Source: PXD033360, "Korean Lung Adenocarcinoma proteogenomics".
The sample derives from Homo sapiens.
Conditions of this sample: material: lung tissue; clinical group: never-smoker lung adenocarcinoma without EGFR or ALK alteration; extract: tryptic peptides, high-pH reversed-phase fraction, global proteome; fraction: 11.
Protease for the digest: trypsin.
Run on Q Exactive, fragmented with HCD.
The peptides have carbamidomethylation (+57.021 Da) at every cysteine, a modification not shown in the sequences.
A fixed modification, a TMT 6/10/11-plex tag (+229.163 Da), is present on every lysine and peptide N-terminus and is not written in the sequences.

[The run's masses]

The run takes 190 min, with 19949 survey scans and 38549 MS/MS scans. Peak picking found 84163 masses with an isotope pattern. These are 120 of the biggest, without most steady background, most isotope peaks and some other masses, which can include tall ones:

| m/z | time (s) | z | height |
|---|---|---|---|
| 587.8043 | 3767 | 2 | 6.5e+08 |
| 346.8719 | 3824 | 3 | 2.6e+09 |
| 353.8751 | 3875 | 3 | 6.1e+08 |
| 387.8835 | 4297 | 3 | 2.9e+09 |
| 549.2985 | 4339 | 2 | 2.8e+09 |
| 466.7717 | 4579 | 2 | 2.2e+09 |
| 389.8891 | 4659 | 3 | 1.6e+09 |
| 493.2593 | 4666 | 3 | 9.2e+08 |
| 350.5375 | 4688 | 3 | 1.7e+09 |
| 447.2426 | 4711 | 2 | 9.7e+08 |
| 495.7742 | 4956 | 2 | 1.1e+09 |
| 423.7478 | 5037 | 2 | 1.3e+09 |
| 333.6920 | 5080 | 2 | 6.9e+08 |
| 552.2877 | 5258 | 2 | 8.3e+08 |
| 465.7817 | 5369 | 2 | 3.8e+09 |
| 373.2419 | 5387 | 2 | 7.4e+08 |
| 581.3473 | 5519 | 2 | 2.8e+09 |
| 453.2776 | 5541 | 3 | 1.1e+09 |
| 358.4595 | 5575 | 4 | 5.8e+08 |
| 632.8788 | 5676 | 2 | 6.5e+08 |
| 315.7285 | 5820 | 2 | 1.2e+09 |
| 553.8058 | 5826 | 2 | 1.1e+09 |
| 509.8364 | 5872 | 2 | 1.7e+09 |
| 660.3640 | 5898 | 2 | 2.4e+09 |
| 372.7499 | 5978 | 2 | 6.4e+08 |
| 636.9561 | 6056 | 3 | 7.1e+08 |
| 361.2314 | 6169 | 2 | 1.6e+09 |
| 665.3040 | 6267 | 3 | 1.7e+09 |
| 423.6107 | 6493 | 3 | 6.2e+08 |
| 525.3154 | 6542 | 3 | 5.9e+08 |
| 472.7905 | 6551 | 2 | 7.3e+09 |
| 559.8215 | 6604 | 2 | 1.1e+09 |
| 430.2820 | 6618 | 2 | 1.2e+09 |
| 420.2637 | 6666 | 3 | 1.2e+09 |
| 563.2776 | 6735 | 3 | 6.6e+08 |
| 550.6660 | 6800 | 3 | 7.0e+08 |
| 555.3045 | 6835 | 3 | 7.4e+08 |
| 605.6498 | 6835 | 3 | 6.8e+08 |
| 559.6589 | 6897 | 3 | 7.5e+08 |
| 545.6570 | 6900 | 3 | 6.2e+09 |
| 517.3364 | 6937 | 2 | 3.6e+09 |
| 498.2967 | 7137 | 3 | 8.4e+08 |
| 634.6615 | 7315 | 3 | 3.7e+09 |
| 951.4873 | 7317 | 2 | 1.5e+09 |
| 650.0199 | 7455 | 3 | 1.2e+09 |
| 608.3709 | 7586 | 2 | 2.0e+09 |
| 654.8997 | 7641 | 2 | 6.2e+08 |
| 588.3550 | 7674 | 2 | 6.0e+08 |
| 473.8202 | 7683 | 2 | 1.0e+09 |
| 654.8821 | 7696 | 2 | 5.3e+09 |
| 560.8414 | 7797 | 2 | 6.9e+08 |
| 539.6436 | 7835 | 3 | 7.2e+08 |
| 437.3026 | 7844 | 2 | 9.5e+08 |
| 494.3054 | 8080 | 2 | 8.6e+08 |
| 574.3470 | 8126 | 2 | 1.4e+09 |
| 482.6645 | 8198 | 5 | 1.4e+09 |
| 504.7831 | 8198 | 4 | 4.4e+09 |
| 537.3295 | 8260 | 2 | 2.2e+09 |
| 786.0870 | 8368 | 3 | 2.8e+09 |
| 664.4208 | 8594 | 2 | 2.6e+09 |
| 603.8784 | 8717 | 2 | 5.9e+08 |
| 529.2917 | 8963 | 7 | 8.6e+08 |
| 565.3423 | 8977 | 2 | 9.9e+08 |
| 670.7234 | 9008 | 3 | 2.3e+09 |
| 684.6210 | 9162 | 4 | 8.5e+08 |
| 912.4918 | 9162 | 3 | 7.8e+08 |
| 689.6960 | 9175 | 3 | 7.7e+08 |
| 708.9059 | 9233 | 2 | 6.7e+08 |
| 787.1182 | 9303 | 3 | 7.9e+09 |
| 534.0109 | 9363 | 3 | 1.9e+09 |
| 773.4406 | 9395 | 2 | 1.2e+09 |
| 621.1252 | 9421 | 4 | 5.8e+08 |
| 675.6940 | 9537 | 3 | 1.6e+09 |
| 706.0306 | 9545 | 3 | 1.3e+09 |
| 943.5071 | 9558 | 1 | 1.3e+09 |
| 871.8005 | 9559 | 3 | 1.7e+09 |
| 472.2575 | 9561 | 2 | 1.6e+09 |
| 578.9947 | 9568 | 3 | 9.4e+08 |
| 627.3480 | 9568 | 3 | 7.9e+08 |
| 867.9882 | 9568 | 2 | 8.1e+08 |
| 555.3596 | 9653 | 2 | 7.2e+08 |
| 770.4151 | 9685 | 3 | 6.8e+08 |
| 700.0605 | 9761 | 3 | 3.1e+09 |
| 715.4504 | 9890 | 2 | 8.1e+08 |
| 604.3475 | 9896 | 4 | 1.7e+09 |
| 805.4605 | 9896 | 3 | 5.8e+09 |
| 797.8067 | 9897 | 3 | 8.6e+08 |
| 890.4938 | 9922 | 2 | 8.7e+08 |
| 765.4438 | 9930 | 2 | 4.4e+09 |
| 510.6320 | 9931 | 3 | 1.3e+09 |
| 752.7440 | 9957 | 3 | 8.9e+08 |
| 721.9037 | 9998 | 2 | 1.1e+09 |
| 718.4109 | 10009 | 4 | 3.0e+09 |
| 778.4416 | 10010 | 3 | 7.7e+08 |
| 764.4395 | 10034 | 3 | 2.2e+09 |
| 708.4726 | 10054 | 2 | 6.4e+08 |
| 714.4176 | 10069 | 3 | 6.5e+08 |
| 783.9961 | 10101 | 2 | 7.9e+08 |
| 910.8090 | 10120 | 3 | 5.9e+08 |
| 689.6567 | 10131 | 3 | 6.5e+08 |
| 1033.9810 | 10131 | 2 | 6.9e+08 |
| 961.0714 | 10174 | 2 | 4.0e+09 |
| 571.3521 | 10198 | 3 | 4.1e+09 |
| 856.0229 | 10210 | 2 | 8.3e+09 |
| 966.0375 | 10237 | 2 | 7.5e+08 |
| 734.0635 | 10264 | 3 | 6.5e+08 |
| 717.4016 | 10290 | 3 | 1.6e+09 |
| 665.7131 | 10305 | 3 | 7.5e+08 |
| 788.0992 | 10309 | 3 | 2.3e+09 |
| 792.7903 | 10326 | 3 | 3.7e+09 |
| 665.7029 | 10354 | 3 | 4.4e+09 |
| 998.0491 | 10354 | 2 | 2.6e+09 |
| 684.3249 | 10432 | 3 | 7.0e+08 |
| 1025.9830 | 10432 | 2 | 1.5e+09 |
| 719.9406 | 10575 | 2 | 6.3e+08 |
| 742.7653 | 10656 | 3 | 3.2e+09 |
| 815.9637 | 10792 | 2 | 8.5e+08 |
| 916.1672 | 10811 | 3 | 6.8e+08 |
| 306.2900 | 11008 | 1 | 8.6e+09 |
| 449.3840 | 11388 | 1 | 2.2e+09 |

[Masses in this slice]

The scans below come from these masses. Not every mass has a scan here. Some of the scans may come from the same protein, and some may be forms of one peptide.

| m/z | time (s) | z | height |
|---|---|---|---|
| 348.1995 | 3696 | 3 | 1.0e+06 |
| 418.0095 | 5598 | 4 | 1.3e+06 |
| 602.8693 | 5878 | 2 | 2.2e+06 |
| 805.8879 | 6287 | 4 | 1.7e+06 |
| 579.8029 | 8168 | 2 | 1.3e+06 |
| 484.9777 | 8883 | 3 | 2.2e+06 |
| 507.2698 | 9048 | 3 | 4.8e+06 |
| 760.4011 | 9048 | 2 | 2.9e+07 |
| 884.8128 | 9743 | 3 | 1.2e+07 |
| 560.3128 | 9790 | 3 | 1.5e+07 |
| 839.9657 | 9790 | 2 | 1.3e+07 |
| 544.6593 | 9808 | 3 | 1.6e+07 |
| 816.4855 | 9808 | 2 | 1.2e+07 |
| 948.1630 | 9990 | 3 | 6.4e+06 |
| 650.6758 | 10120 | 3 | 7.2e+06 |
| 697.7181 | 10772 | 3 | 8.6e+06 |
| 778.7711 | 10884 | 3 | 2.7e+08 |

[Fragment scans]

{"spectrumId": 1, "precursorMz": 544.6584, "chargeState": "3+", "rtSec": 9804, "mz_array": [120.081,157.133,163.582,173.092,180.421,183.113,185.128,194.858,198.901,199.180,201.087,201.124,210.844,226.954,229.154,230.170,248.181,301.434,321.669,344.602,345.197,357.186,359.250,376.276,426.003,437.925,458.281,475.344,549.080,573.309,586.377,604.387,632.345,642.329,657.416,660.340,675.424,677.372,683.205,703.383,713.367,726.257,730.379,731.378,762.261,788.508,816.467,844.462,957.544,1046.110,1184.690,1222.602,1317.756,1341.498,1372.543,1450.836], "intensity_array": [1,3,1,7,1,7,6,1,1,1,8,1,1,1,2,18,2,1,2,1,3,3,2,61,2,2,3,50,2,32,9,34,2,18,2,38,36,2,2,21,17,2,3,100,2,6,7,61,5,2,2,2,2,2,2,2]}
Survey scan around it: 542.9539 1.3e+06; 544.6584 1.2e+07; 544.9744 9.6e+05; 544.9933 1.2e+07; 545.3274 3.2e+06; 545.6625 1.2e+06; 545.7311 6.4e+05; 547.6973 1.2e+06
What each peak is:
376.276	y1 +K
475.344	y2 +V
604.387	y3 +E
675.424	y4 +A
788.508	y5 +L
345.197	b1 +D
458.281	b2 +L
573.309	b3 +D
660.340	b4 +S
731.378	b5 +A
844.462	b6 +L
957.544	b7 +L
359.250	y1-NH3
586.377	y3-H2O
657.416	y4-H2O
642.329	b4-H2O
713.367	b5-H2O
632.345	a4
703.383	a5
816.467	a6
157.133	internal AL-CO
173.092	internal AE-CO
185.128	internal AL
201.087	internal AE
230.170	intact tag
Best match: DLDSALLAEVK (0.99)
Source protein: Macrophage-stimulating protein receptor (MST1R, Q04912)

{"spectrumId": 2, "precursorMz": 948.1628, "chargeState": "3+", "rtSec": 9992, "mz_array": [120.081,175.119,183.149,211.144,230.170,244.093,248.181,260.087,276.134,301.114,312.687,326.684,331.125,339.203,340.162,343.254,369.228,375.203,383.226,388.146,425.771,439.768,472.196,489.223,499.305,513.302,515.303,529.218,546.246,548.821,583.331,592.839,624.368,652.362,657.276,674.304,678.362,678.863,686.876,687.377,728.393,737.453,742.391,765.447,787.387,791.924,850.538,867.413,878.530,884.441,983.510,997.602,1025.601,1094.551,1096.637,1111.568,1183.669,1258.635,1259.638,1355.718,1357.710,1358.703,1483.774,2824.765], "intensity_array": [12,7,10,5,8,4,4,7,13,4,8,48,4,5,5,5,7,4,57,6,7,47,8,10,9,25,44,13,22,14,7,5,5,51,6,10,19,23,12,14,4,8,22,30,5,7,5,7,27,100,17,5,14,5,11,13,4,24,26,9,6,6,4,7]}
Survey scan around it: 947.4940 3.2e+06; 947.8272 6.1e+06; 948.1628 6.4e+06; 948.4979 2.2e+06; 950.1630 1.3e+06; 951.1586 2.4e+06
What each peak is:
175.119	y1 +R
489.223	y4 +PGC
546.246	y5 +G
674.304	y6 +Q
787.387	y7 +I
884.441	y8 +P
983.510	y9 +V
1111.568	y10 +Q
1258.635	y11 +F
1357.710	y12 +V
343.254	b1 +L
515.303	b3 +GD
652.362	b4 +H
326.684	b4²⁺
765.447	b5 +L
383.226	b5²⁺
878.530	b6 +L
439.768	b6²⁺
1025.601	b7 +F
513.302	b7²⁺
1096.637	b8 +A
548.821	b8²⁺
1183.669	b9 +S
1355.718	b11 +GD
678.362	b11²⁺
1483.774	b12 +Q
742.391	b12²⁺
791.924	b13²⁺ +V
472.196	y4-NH3
529.218	y5-NH3
657.276	y6-NH3
867.413	y8-NH3
1094.551	y10-NH3
583.331	b9-H2O²⁺
624.368	a4
737.453	a5
850.538	a6
997.602	a7
183.149	internal PI-CO
211.144	internal PI
244.093	internal DQ
260.087	internal SGD
276.134	internal FQ
301.114	internal GDQ
331.125	internal ASGD
339.203	internal PIQ
340.162	internal QGPG
375.203	internal QVF
388.146	internal SGDQ
120.081	immonium F
230.170	intact tag
678.863	b11²⁺ iso1
1259.638	y11 iso1
1358.703	y12 iso1
Best match: LGDHLLFASGDQVFQVPIQGPGCR as its M+2 isotope (0.99)
Source protein: Macrophage-stimulating protein receptor (MST1R, Q04912)

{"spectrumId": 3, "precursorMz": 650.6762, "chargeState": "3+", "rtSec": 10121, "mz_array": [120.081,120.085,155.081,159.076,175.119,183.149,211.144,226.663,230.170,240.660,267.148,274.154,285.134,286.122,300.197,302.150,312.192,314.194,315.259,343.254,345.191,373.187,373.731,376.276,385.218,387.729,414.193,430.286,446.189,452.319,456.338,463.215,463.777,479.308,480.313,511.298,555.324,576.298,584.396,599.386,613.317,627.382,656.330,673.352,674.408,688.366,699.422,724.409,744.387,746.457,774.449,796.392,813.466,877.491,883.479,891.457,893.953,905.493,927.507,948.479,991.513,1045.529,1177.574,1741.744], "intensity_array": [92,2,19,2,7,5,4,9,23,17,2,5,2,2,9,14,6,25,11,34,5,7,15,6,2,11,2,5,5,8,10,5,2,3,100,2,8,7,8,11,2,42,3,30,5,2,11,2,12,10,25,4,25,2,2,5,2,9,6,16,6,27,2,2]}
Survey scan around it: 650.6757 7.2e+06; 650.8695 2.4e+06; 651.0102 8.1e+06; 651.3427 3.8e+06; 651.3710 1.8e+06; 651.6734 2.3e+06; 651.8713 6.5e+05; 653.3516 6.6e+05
What each peak is:
463.215	y5
576.298	y6 +L
673.352	y7 +P
744.387	y8 +A
891.457	y9 +F
948.479	y10 +G
1045.529	y11 +P
343.254	b1 +L
480.313	b2 +H
240.660	b2²⁺
627.382	b3 +F
314.194	b3²⁺
774.449	b4 +F
387.729	b4²⁺
905.493	b5 +M
446.189	y5-NH3
656.330	y7-NH3
315.259	a1
452.319	a2
599.386	a3
746.457	a4
877.491	a5
155.081	internal PG
183.149	internal PL-CO
211.144	internal PL
285.134	internal HF
286.122	internal MPG
302.150	internal PGF
312.192	internal PLT
373.187	internal PGFA
120.081	immonium F
230.170	intact tag
Best match: LHFFMPGFAPLTAQGS (0.99)
Source protein: Tubulin beta-1 chain (TUBB1, Q9H4B7)

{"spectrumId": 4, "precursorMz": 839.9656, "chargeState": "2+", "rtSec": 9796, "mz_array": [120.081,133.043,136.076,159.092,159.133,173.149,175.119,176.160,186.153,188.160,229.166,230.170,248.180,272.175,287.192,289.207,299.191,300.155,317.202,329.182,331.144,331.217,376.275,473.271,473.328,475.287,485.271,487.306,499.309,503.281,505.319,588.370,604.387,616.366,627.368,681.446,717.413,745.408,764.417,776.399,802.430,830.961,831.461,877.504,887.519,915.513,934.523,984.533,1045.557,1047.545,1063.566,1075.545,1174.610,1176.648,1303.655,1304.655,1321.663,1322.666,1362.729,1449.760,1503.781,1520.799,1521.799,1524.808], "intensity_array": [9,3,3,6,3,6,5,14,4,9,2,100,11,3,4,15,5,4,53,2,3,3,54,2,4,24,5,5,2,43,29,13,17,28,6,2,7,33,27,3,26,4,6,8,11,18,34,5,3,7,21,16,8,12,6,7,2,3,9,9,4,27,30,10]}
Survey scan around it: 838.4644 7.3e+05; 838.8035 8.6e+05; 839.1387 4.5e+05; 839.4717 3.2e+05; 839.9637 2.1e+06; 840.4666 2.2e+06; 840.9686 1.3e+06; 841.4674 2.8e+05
What each peak is:
376.275	y1 +K
505.319	y2 +E
604.387	y3 +V
764.417	y4 +C
877.504	y5 +L
934.523	y6 +G
1063.566	y7 +E
1176.648	y8 +L
1362.729	y9 +W
317.202	b1 +S
503.281	b2 +W
616.366	b3 +L
745.408	b4 +E
802.430	b5 +G
915.513	b6 +L
1075.545	b7 +C
1174.610	b8 +V
1303.655	b9 +E
487.306	y2-H2O
1045.557	y7-H2O
485.271	b2-H2O
289.207	a1
475.287	a2
588.370	a3
717.413	a4
887.519	a6
1047.545	a7
830.961	p-H2O²⁺
300.155	internal LEG
331.144	internal GLC
133.043	immonium C(cam)
159.092	immonium W
230.170	intact tag
831.461	p-H2O²⁺ iso1
1304.655	b9 iso1
Best match: SWLEGLCVEK (0.99)
Source protein: ERO1-like protein alpha (ERO1A, Q96HE7)

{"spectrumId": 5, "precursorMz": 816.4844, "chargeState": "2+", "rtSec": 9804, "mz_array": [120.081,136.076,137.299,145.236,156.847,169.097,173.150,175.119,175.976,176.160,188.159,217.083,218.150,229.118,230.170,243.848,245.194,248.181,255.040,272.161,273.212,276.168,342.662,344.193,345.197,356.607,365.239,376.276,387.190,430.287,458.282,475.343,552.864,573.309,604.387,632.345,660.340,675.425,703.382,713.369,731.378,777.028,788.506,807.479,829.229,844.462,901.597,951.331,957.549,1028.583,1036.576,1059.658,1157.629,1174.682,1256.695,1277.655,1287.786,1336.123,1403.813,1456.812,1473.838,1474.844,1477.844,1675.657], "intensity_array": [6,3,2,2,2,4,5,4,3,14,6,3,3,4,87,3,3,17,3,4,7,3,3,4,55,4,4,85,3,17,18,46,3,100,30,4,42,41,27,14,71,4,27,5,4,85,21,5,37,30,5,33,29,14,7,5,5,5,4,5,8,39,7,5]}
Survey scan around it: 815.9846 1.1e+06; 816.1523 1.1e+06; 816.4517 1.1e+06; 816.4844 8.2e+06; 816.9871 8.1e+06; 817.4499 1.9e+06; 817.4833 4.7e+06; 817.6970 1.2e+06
Same neutral mass as scan 1, in a different charge state and at about the same time. The peaks in common include scan 1's b5, b6, b7, y1, y2, y3, y4 and y5.
What each peak is:
376.276	y1 +K
475.343	y2 +V
604.387	y3 +E
675.425	y4 +A
788.506	y5 +L
901.597	y6 +L
1059.658	y8 +SA
1174.682	y9 +D
345.197	b1 +D
458.282	b2 +L
573.309	b3 +D
660.340	b4 +S
731.378	b5 +A
844.462	b6 +L
957.549	b7 +L
1028.583	b8 +A
1157.629	b9 +E
1256.695	b10 +V
713.369	b5-H2O
430.287	a2
632.345	a4
703.382	a5
807.479	p-H2O²⁺
229.118	internal LD
272.161	internal SAL
387.190	internal LDSA
230.170	intact tag
Best match: DLDSALLAEVK (0.99)
Source protein: Macrophage-stimulating protein receptor (MST1R, Q04912)

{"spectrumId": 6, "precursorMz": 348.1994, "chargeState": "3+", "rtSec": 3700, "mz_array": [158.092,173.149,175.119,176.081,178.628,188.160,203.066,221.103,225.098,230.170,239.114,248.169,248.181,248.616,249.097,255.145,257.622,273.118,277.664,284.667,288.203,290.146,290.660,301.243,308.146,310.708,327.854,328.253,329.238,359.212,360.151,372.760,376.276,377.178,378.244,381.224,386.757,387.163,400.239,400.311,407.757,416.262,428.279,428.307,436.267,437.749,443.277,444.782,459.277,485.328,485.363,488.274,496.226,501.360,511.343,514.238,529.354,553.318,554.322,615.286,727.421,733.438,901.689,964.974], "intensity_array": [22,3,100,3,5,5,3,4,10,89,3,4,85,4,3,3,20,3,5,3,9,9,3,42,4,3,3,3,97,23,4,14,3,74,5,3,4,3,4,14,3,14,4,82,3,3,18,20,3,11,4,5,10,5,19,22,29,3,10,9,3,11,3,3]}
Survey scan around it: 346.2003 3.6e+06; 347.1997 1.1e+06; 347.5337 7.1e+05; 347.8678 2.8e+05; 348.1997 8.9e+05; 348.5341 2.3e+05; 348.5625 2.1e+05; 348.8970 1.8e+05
What each peak is:
175.119	y1 +R
290.146	y2 +D
377.178	y3 +S
514.238	y4 +H
257.622	y4²⁺
615.286	y5 +T
308.146	y5²⁺
329.238	b1 +V
428.307	b2 +V
529.354	b3 +T
158.092	y1-NH3
273.118	y2-NH3
360.151	y3-NH3
496.226	y4-H2O
248.616	y4-H2O²⁺
511.343	b3-H2O
301.243	a1
400.311	a2
501.360	a3
203.066	internal SD
221.103	internal TH-H2O
225.098	internal HS
239.114	internal TH
230.170	intact tag
Best match: VVTHSDR (0.99)
Source protein: Macrophage-stimulating protein receptor (MST1R, Q04912)

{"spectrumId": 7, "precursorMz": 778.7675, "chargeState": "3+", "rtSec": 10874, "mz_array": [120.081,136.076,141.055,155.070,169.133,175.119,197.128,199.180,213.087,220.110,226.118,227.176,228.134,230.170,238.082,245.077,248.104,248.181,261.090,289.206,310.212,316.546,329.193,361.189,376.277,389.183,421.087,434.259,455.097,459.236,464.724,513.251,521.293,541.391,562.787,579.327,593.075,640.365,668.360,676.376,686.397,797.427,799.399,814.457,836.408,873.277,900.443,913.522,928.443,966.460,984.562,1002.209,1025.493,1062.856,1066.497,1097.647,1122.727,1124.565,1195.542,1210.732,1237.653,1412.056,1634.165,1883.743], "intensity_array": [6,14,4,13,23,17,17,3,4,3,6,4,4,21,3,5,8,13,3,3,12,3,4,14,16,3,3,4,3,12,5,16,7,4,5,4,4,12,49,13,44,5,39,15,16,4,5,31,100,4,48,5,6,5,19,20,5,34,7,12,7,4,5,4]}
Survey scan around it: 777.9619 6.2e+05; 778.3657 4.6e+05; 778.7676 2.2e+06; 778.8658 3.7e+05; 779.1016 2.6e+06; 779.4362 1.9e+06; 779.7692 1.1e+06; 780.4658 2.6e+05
What each peak is:
175.119	y1 +R
329.193	y3 +GP
686.397	y6 +PLF
814.457	y7 +Q
913.522	y8 +V
984.562	y9 +A
1097.647	y10 +I
1210.732	y11 +L
434.259	b2 +GF
521.293	b3 +S
668.360	b4 +F
799.399	b5 +M
928.443	b6 +E
1025.493	b7 +P
1124.565	b8 +V
1237.653	b9 +L
459.236	y4-NH3
797.427	y7-NH3
640.365	a4
900.443	a6
169.133	internal PV-CO
197.128	internal PV
199.180	internal LI-CO
226.118	internal QP
227.176	internal LI
228.134	internal VQ
261.090	internal ME
310.212	internal PVL
120.081	immonium F
230.170	intact tag
Best match: GFSFMEPVLIAVQPLFGPR (0.99)
Source protein: Macrophage-stimulating protein receptor (MST1R, Q04912)

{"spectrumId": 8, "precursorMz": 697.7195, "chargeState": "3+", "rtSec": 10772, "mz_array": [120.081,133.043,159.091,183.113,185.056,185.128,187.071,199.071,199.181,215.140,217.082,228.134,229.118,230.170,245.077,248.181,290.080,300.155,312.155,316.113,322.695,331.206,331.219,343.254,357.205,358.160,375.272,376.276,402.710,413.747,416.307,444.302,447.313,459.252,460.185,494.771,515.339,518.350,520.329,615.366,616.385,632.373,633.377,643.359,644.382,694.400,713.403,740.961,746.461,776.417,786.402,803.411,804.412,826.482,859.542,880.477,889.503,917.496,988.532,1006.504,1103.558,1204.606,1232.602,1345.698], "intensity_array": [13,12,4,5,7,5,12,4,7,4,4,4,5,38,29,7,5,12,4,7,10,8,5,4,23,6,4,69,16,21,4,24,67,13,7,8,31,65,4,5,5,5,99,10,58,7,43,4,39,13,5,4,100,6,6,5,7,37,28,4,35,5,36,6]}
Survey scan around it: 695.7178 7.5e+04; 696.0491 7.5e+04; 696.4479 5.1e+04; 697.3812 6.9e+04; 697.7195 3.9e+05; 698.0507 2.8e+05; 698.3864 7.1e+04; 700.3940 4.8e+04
What each peak is:
376.276	y1 +K
447.313	y2 +A
518.350	y3 +A
633.377	y4 +N[Deamidated]
746.461	y5 +I
859.542	y6 +L
331.219	b1 +T
444.302	b2 +I
515.339	b3 +A
644.382	b4 +E
804.412	b5 +C
917.496	b6 +L
988.532	b7 +A
1103.558	b8 +D
1232.602	b9 +E
1345.698	b10 +L
615.366	y4-H2O
786.402	b5-H2O
416.307	a2
616.385	a4
776.417	a5
889.503	a6
1204.606	a9
185.128	internal IA
187.071	internal AD
217.082	internal DE-CO
229.118	internal IN[Deamidated]
245.077	internal DE
290.080	internal EC
300.155	internal LAD
316.113	internal ADE
358.160	internal DEL
460.185	internal CLAD
133.043	immonium C(cam)
230.170	intact tag
Best match: TIAECLADELIN[Deamidated]AAK (0.99)
Source protein: Small ribosomal subunit protein uS7 (RPS5, P46782)

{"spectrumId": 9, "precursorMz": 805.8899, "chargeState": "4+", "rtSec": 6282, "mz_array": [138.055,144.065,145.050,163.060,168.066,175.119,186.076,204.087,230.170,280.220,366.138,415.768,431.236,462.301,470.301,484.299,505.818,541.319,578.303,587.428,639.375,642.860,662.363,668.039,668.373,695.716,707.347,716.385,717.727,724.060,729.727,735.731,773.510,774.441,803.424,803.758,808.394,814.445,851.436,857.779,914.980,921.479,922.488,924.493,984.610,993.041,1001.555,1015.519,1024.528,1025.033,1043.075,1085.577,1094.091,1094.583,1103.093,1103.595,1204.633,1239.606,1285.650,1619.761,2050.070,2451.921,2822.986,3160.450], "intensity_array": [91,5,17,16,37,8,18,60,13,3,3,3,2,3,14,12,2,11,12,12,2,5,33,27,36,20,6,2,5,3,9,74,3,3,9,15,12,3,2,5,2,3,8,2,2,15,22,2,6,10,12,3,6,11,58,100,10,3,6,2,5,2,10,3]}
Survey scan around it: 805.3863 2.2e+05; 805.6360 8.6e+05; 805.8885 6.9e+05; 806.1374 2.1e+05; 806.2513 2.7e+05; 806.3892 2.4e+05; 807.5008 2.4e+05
What each peak is:
175.119	y1 +R
431.236	y3 +QQ
578.303	y4 +F
707.347	y5 +E
808.394	y6 +T
921.479	y7 +I
587.428	b1 +K
773.510	b2 +W
415.768	b3²⁺ +G
484.299	b4²⁺ +H
541.319	b5²⁺ +N
639.375	b7-H2O²⁺
138.055	HexNAc fragment oxonium
144.065	HexNAc fragment oxonium
168.066	HexNAc-2H2O oxonium
186.076	HexNAc-H2O oxonium
204.087	HexNAc oxonium
366.138	HexHexNAc oxonium
668.039	Y0³⁺
735.731	Y1³⁺
803.424	Y2³⁺
1001.555	Y0²⁺
1103.093	Y1²⁺
1204.633	Y2²⁺
1285.650	Y3²⁺
230.170	intact tag
668.373	Y0³⁺ iso1
803.758	Y2³⁺ iso1
922.488	y7 iso1
1103.595	Y1²⁺ iso1
Best match: KWGHN[Glycan:HexNAc2Hex5]ITEFQQR as its M+2 isotope (0.90)
Source protein: ERO1-like protein alpha (ERO1A, Q96HE7)

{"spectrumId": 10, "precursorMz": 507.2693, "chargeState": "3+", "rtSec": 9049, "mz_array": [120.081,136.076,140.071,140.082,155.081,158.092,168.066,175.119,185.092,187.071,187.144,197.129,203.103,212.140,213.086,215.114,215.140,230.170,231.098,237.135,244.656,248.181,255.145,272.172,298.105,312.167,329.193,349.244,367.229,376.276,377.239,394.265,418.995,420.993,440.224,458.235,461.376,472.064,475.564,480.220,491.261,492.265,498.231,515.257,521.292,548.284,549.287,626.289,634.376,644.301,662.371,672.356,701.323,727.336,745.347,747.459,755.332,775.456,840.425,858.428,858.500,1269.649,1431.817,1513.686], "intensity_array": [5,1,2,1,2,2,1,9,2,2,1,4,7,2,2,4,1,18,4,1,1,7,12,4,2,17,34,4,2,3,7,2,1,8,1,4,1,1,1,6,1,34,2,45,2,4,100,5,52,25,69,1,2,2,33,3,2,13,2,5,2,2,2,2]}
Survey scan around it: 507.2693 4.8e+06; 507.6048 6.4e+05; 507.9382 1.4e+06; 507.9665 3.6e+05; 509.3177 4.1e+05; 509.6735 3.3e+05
What each peak is:
175.119	y1 +R
272.172	y2 +P
329.193	y3 +G
458.235	y4 +E
515.257	y5 +G
644.301	y6 +E
745.347	y7 +T
858.428	y8 +L
377.239	b1 +F
492.265	b2 +D
549.287	b3 +G
662.371	b4 +I
775.456	b5 +L
158.092	y1-NH3
255.145	y2-NH3
312.167	y3-NH3
440.224	y4-H2O
498.231	y5-NH3
626.289	y6-H2O
727.336	y7-H2O
840.425	y8-H2O
858.500	b6-H2O
349.244	a1
521.292	a3
634.376	a4
747.459	a5
155.081	internal GP
187.071	internal EG
187.144	internal LT-CO
197.129	internal LT-H2O
203.103	internal TE-CO
213.086	internal TE-H2O
215.140	internal LT
231.098	internal TE
120.081	immonium F
230.170	intact tag
Best match: FDGILTEGEGPR (0.99)
Source protein: ERO1-like protein alpha (ERO1A, Q96HE7)

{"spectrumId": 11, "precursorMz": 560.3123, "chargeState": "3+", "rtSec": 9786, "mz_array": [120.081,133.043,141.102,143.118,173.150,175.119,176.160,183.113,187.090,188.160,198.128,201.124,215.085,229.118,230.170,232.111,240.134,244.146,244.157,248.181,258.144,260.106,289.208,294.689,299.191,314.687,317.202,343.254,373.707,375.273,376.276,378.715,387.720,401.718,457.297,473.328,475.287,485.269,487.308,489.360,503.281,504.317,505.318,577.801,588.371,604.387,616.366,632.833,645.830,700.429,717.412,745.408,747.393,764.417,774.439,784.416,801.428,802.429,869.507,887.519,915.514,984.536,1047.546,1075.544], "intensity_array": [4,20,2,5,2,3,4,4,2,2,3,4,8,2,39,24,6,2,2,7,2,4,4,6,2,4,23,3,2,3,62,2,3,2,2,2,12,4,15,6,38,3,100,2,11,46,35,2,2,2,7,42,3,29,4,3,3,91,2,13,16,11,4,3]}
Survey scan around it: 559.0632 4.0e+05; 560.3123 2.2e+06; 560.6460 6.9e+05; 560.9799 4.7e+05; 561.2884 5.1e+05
The same neutral mass as scan 4, at another charge and at about the same time. Shared peaks include that scan's b4, b5, b6, b7, y1, y2, y3 and y4.
What each peak is:
376.276	y1 +K
505.318	y2 +E
604.387	y3 +V
764.417	y4 +C
317.202	b1 +S
503.281	b2 +W
616.366	b3 +L
745.408	b4 +E
802.429	b5 +G
915.514	b6 +L
1075.544	b7 +C
487.308	y2-H2O
244.157	y2-H2O²⁺
747.393	y4-NH3
373.707	y4-H2O²⁺
485.269	b2-H2O
784.416	b5-H2O
289.208	a1
475.287	a2
588.371	a3
717.412	a4
774.439	a5
887.519	a6
1047.546	a7
201.124	internal VE-CO
229.118	internal VE
232.111	internal CV-CO
260.106	internal CV
133.043	immonium C(cam)
230.170	intact tag
Best match: SWLEGLCVEK (0.99)
Source protein: ERO1-like protein alpha (ERO1A, Q96HE7)

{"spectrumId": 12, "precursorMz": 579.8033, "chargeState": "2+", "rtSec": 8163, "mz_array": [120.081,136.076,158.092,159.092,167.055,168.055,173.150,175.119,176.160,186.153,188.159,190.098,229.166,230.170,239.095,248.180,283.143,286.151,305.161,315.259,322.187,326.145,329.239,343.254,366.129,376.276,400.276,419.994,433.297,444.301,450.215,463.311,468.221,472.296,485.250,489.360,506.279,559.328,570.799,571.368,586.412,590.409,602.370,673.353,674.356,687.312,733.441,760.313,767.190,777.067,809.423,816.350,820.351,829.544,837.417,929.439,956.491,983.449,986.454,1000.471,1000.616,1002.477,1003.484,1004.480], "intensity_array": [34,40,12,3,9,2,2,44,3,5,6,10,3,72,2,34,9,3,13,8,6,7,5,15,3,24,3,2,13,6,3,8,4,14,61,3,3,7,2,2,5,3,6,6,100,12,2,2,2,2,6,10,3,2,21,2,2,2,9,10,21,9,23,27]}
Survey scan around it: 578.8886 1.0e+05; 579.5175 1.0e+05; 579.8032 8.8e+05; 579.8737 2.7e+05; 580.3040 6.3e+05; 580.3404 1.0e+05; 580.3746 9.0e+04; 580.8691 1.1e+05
What each peak is:
175.119	y1 +R
322.187	y2 +F
485.250	y3 +Y
687.312	y5 +SD
816.350	y6 +E
343.254	b1 +L
472.296	b2 +E
559.328	b3 +S
674.356	b4 +D
837.417	b5 +Y
158.092	y1-NH3
305.161	y2-NH3
468.221	y3-NH3
315.259	a1
444.301	a2
809.423	a5
570.799	p-H2O²⁺
366.129	internal SDY
120.081	immonium F
136.076	immonium Y
230.170	intact tag
Best match: LESDYFR (0.99)
Source protein: ERO1-like protein alpha (ERO1A, Q96HE7)

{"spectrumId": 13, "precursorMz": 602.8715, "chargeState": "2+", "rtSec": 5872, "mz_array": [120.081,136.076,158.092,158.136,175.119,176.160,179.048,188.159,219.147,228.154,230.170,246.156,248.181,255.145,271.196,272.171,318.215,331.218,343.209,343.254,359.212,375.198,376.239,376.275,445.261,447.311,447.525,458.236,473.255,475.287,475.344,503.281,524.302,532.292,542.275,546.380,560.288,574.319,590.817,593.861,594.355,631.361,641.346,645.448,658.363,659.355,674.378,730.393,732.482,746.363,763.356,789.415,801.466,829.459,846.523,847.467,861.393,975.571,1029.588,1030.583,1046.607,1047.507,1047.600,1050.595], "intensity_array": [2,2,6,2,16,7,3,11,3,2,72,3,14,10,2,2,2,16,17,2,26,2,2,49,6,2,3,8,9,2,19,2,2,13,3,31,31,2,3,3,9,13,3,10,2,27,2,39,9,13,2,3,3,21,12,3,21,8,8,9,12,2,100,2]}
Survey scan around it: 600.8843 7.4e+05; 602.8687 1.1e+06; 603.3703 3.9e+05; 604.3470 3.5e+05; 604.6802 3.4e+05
What each peak is:
376.275	y1 +K
475.344	y2 +V
546.380	y3 +A
645.448	y4 +V
732.482	y5 +S
846.523	y6 +N
359.212	b1 +E
473.255	b2 +N
560.288	b3 +S
659.355	b4 +V
730.393	b5 +A
829.459	b6 +V
542.275	b3-H2O
641.346	b4-H2O
331.218	a1
445.261	a2
532.292	a3
631.361	a4
801.466	a6
593.861	p-H2O²⁺
594.355	p-NH3²⁺
230.170	intact tag
Best match: ENSVAVK (0.99)
Source protein: Unconventional myosin-Ia (MYO1A, Q9UBC5)

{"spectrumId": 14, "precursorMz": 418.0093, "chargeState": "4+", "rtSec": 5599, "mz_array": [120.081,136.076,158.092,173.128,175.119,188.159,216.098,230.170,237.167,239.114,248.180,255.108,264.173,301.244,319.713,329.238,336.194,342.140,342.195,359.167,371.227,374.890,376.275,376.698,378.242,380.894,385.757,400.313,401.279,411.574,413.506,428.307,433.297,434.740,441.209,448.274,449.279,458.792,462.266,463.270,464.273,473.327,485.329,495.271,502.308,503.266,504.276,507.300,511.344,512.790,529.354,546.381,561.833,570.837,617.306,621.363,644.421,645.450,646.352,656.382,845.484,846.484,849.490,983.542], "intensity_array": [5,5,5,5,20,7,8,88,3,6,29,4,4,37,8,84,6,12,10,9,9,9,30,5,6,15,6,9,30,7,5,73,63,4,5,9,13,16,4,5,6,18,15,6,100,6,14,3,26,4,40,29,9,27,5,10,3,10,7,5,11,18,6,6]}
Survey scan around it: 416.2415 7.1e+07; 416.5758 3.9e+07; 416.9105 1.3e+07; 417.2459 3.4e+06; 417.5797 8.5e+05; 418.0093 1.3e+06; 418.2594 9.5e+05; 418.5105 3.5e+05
Relative to scan 6, the neutral mass is about 626.43 Da heavier. Recurring here: that scan's b1, b2 and b3. Moved by the same mass, divided by the ion's charge: scan 6's y4²⁺ to 570.837 (y8²⁺ here), y5²⁺ to 621.363 (y9²⁺ here).
What each peak is:
376.275	y1 +K
433.297	y2 +G
546.381	y3 +I
645.450	y4 +V
401.279	y5²⁺ +R
458.792	y6²⁺ +D
502.308	y7²⁺ +S
570.837	y8²⁺ +H
380.894	y8³⁺
621.363	y9²⁺ +T
329.238	b1 +V
428.307	b2 +V
529.354	b3 +T
434.740	b6²⁺ +HSD
512.790	b7²⁺ +R
342.195	b7³⁺
561.833	y8-H2O²⁺
511.344	b3-H2O
504.276	b7-NH3²⁺
301.244	a1
400.313	a2
413.506	p-H2O⁴⁺
239.114	internal TH
359.167	internal SDR
230.170	intact tag
Best match: VVTHSDRVIGK (0.99)
Source protein: Macrophage-stimulating protein receptor (MST1R, Q04912)

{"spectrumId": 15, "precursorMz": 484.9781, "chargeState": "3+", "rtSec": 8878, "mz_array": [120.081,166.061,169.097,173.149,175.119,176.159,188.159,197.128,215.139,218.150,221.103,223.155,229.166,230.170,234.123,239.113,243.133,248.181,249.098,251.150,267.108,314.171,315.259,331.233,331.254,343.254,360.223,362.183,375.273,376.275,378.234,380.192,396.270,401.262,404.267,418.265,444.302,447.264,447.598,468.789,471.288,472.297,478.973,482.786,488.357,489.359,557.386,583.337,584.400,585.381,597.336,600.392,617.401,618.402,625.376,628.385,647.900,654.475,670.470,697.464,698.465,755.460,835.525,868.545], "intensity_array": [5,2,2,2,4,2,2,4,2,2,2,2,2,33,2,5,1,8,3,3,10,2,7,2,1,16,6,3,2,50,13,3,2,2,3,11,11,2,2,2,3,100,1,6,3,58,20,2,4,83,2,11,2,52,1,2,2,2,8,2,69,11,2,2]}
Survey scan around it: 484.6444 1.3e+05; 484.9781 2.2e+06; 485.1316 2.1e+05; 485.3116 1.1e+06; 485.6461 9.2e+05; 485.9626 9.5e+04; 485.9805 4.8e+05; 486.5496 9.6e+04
What each peak is:
376.275	y1 +K
489.359	y2 +I
618.402	y3 +E
755.460	y4 +H
378.234	y4²⁺
868.545	y5 +L
343.254	b1 +L
472.297	b2 +E
585.381	b3 +I
698.465	b4 +L
835.525	b5 +H
418.265	b5²⁺
482.786	b6²⁺ +E
600.392	y3-H2O
315.259	a1
444.302	a2
557.386	a3
670.470	a4
478.973	p-H2O³⁺
215.139	internal EI-CO
223.155	internal LH-CO
239.113	internal HE-CO
243.133	internal EI
249.098	internal HE-H2O
251.150	internal LH
267.108	internal HE
362.183	internal LHE-H2O
380.192	internal LHE
230.170	intact tag
Best match: LEILHEIK (0.99)
Source protein: ERO1-like protein alpha (ERO1A, Q96HE7)

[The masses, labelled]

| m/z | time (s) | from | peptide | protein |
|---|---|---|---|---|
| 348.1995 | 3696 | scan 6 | VVTHSDR | MST1R |
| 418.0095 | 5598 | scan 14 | VVTHSDRVIGK | MST1R |
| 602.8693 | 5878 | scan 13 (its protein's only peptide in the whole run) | ENSVAVK | MYO1A (rests on one peptide) |
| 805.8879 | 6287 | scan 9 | KWGHN[Glycan:HexNAc2Hex5]ITEFQQR as its M+2 isotope | ERO1A |
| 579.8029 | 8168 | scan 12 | LESDYFR | ERO1A |
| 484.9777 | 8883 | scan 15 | LEILHEIK | ERO1A |
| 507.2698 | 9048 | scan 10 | FDGILTEGEGPR | ERO1A |
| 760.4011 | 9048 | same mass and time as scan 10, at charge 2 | FDGILTEGEGPR | ERO1A |
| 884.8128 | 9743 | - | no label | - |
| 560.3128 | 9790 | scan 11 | SWLEGLCVEK | ERO1A |
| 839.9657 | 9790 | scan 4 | SWLEGLCVEK | ERO1A |
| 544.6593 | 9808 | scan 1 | DLDSALLAEVK | MST1R |
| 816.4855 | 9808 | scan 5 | DLDSALLAEVK | MST1R |
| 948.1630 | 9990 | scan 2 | LGDHLLFASGDQVFQVPIQGPGCR as its M+2 isotope | MST1R |
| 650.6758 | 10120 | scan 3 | LHFFMPGFAPLTAQGS | TUBB1 |
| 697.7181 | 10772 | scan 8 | TIAECLADELIN[Deamidated]AAK | RPS5 |
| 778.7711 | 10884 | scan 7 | GFSFMEPVLIAVQPLFGPR | MST1R |

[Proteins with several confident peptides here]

- Scans 1, 2, 5, 6, 7 and 14: 5 peptides of Macrophage-stimulating protein receptor (MST1R, Q04912). These scans cover residues 505-528, 678-696, 1061-1071 and 1080-1090 of its 1400 residues.
- Scans 4, 9, 10, 11, 12 and 15: 5 peptides of ERO1-like protein alpha (ERO1A, Q96HE7). These scans cover residues 69-75, 235-244, 276-299 and 345-352 of its 468 residues.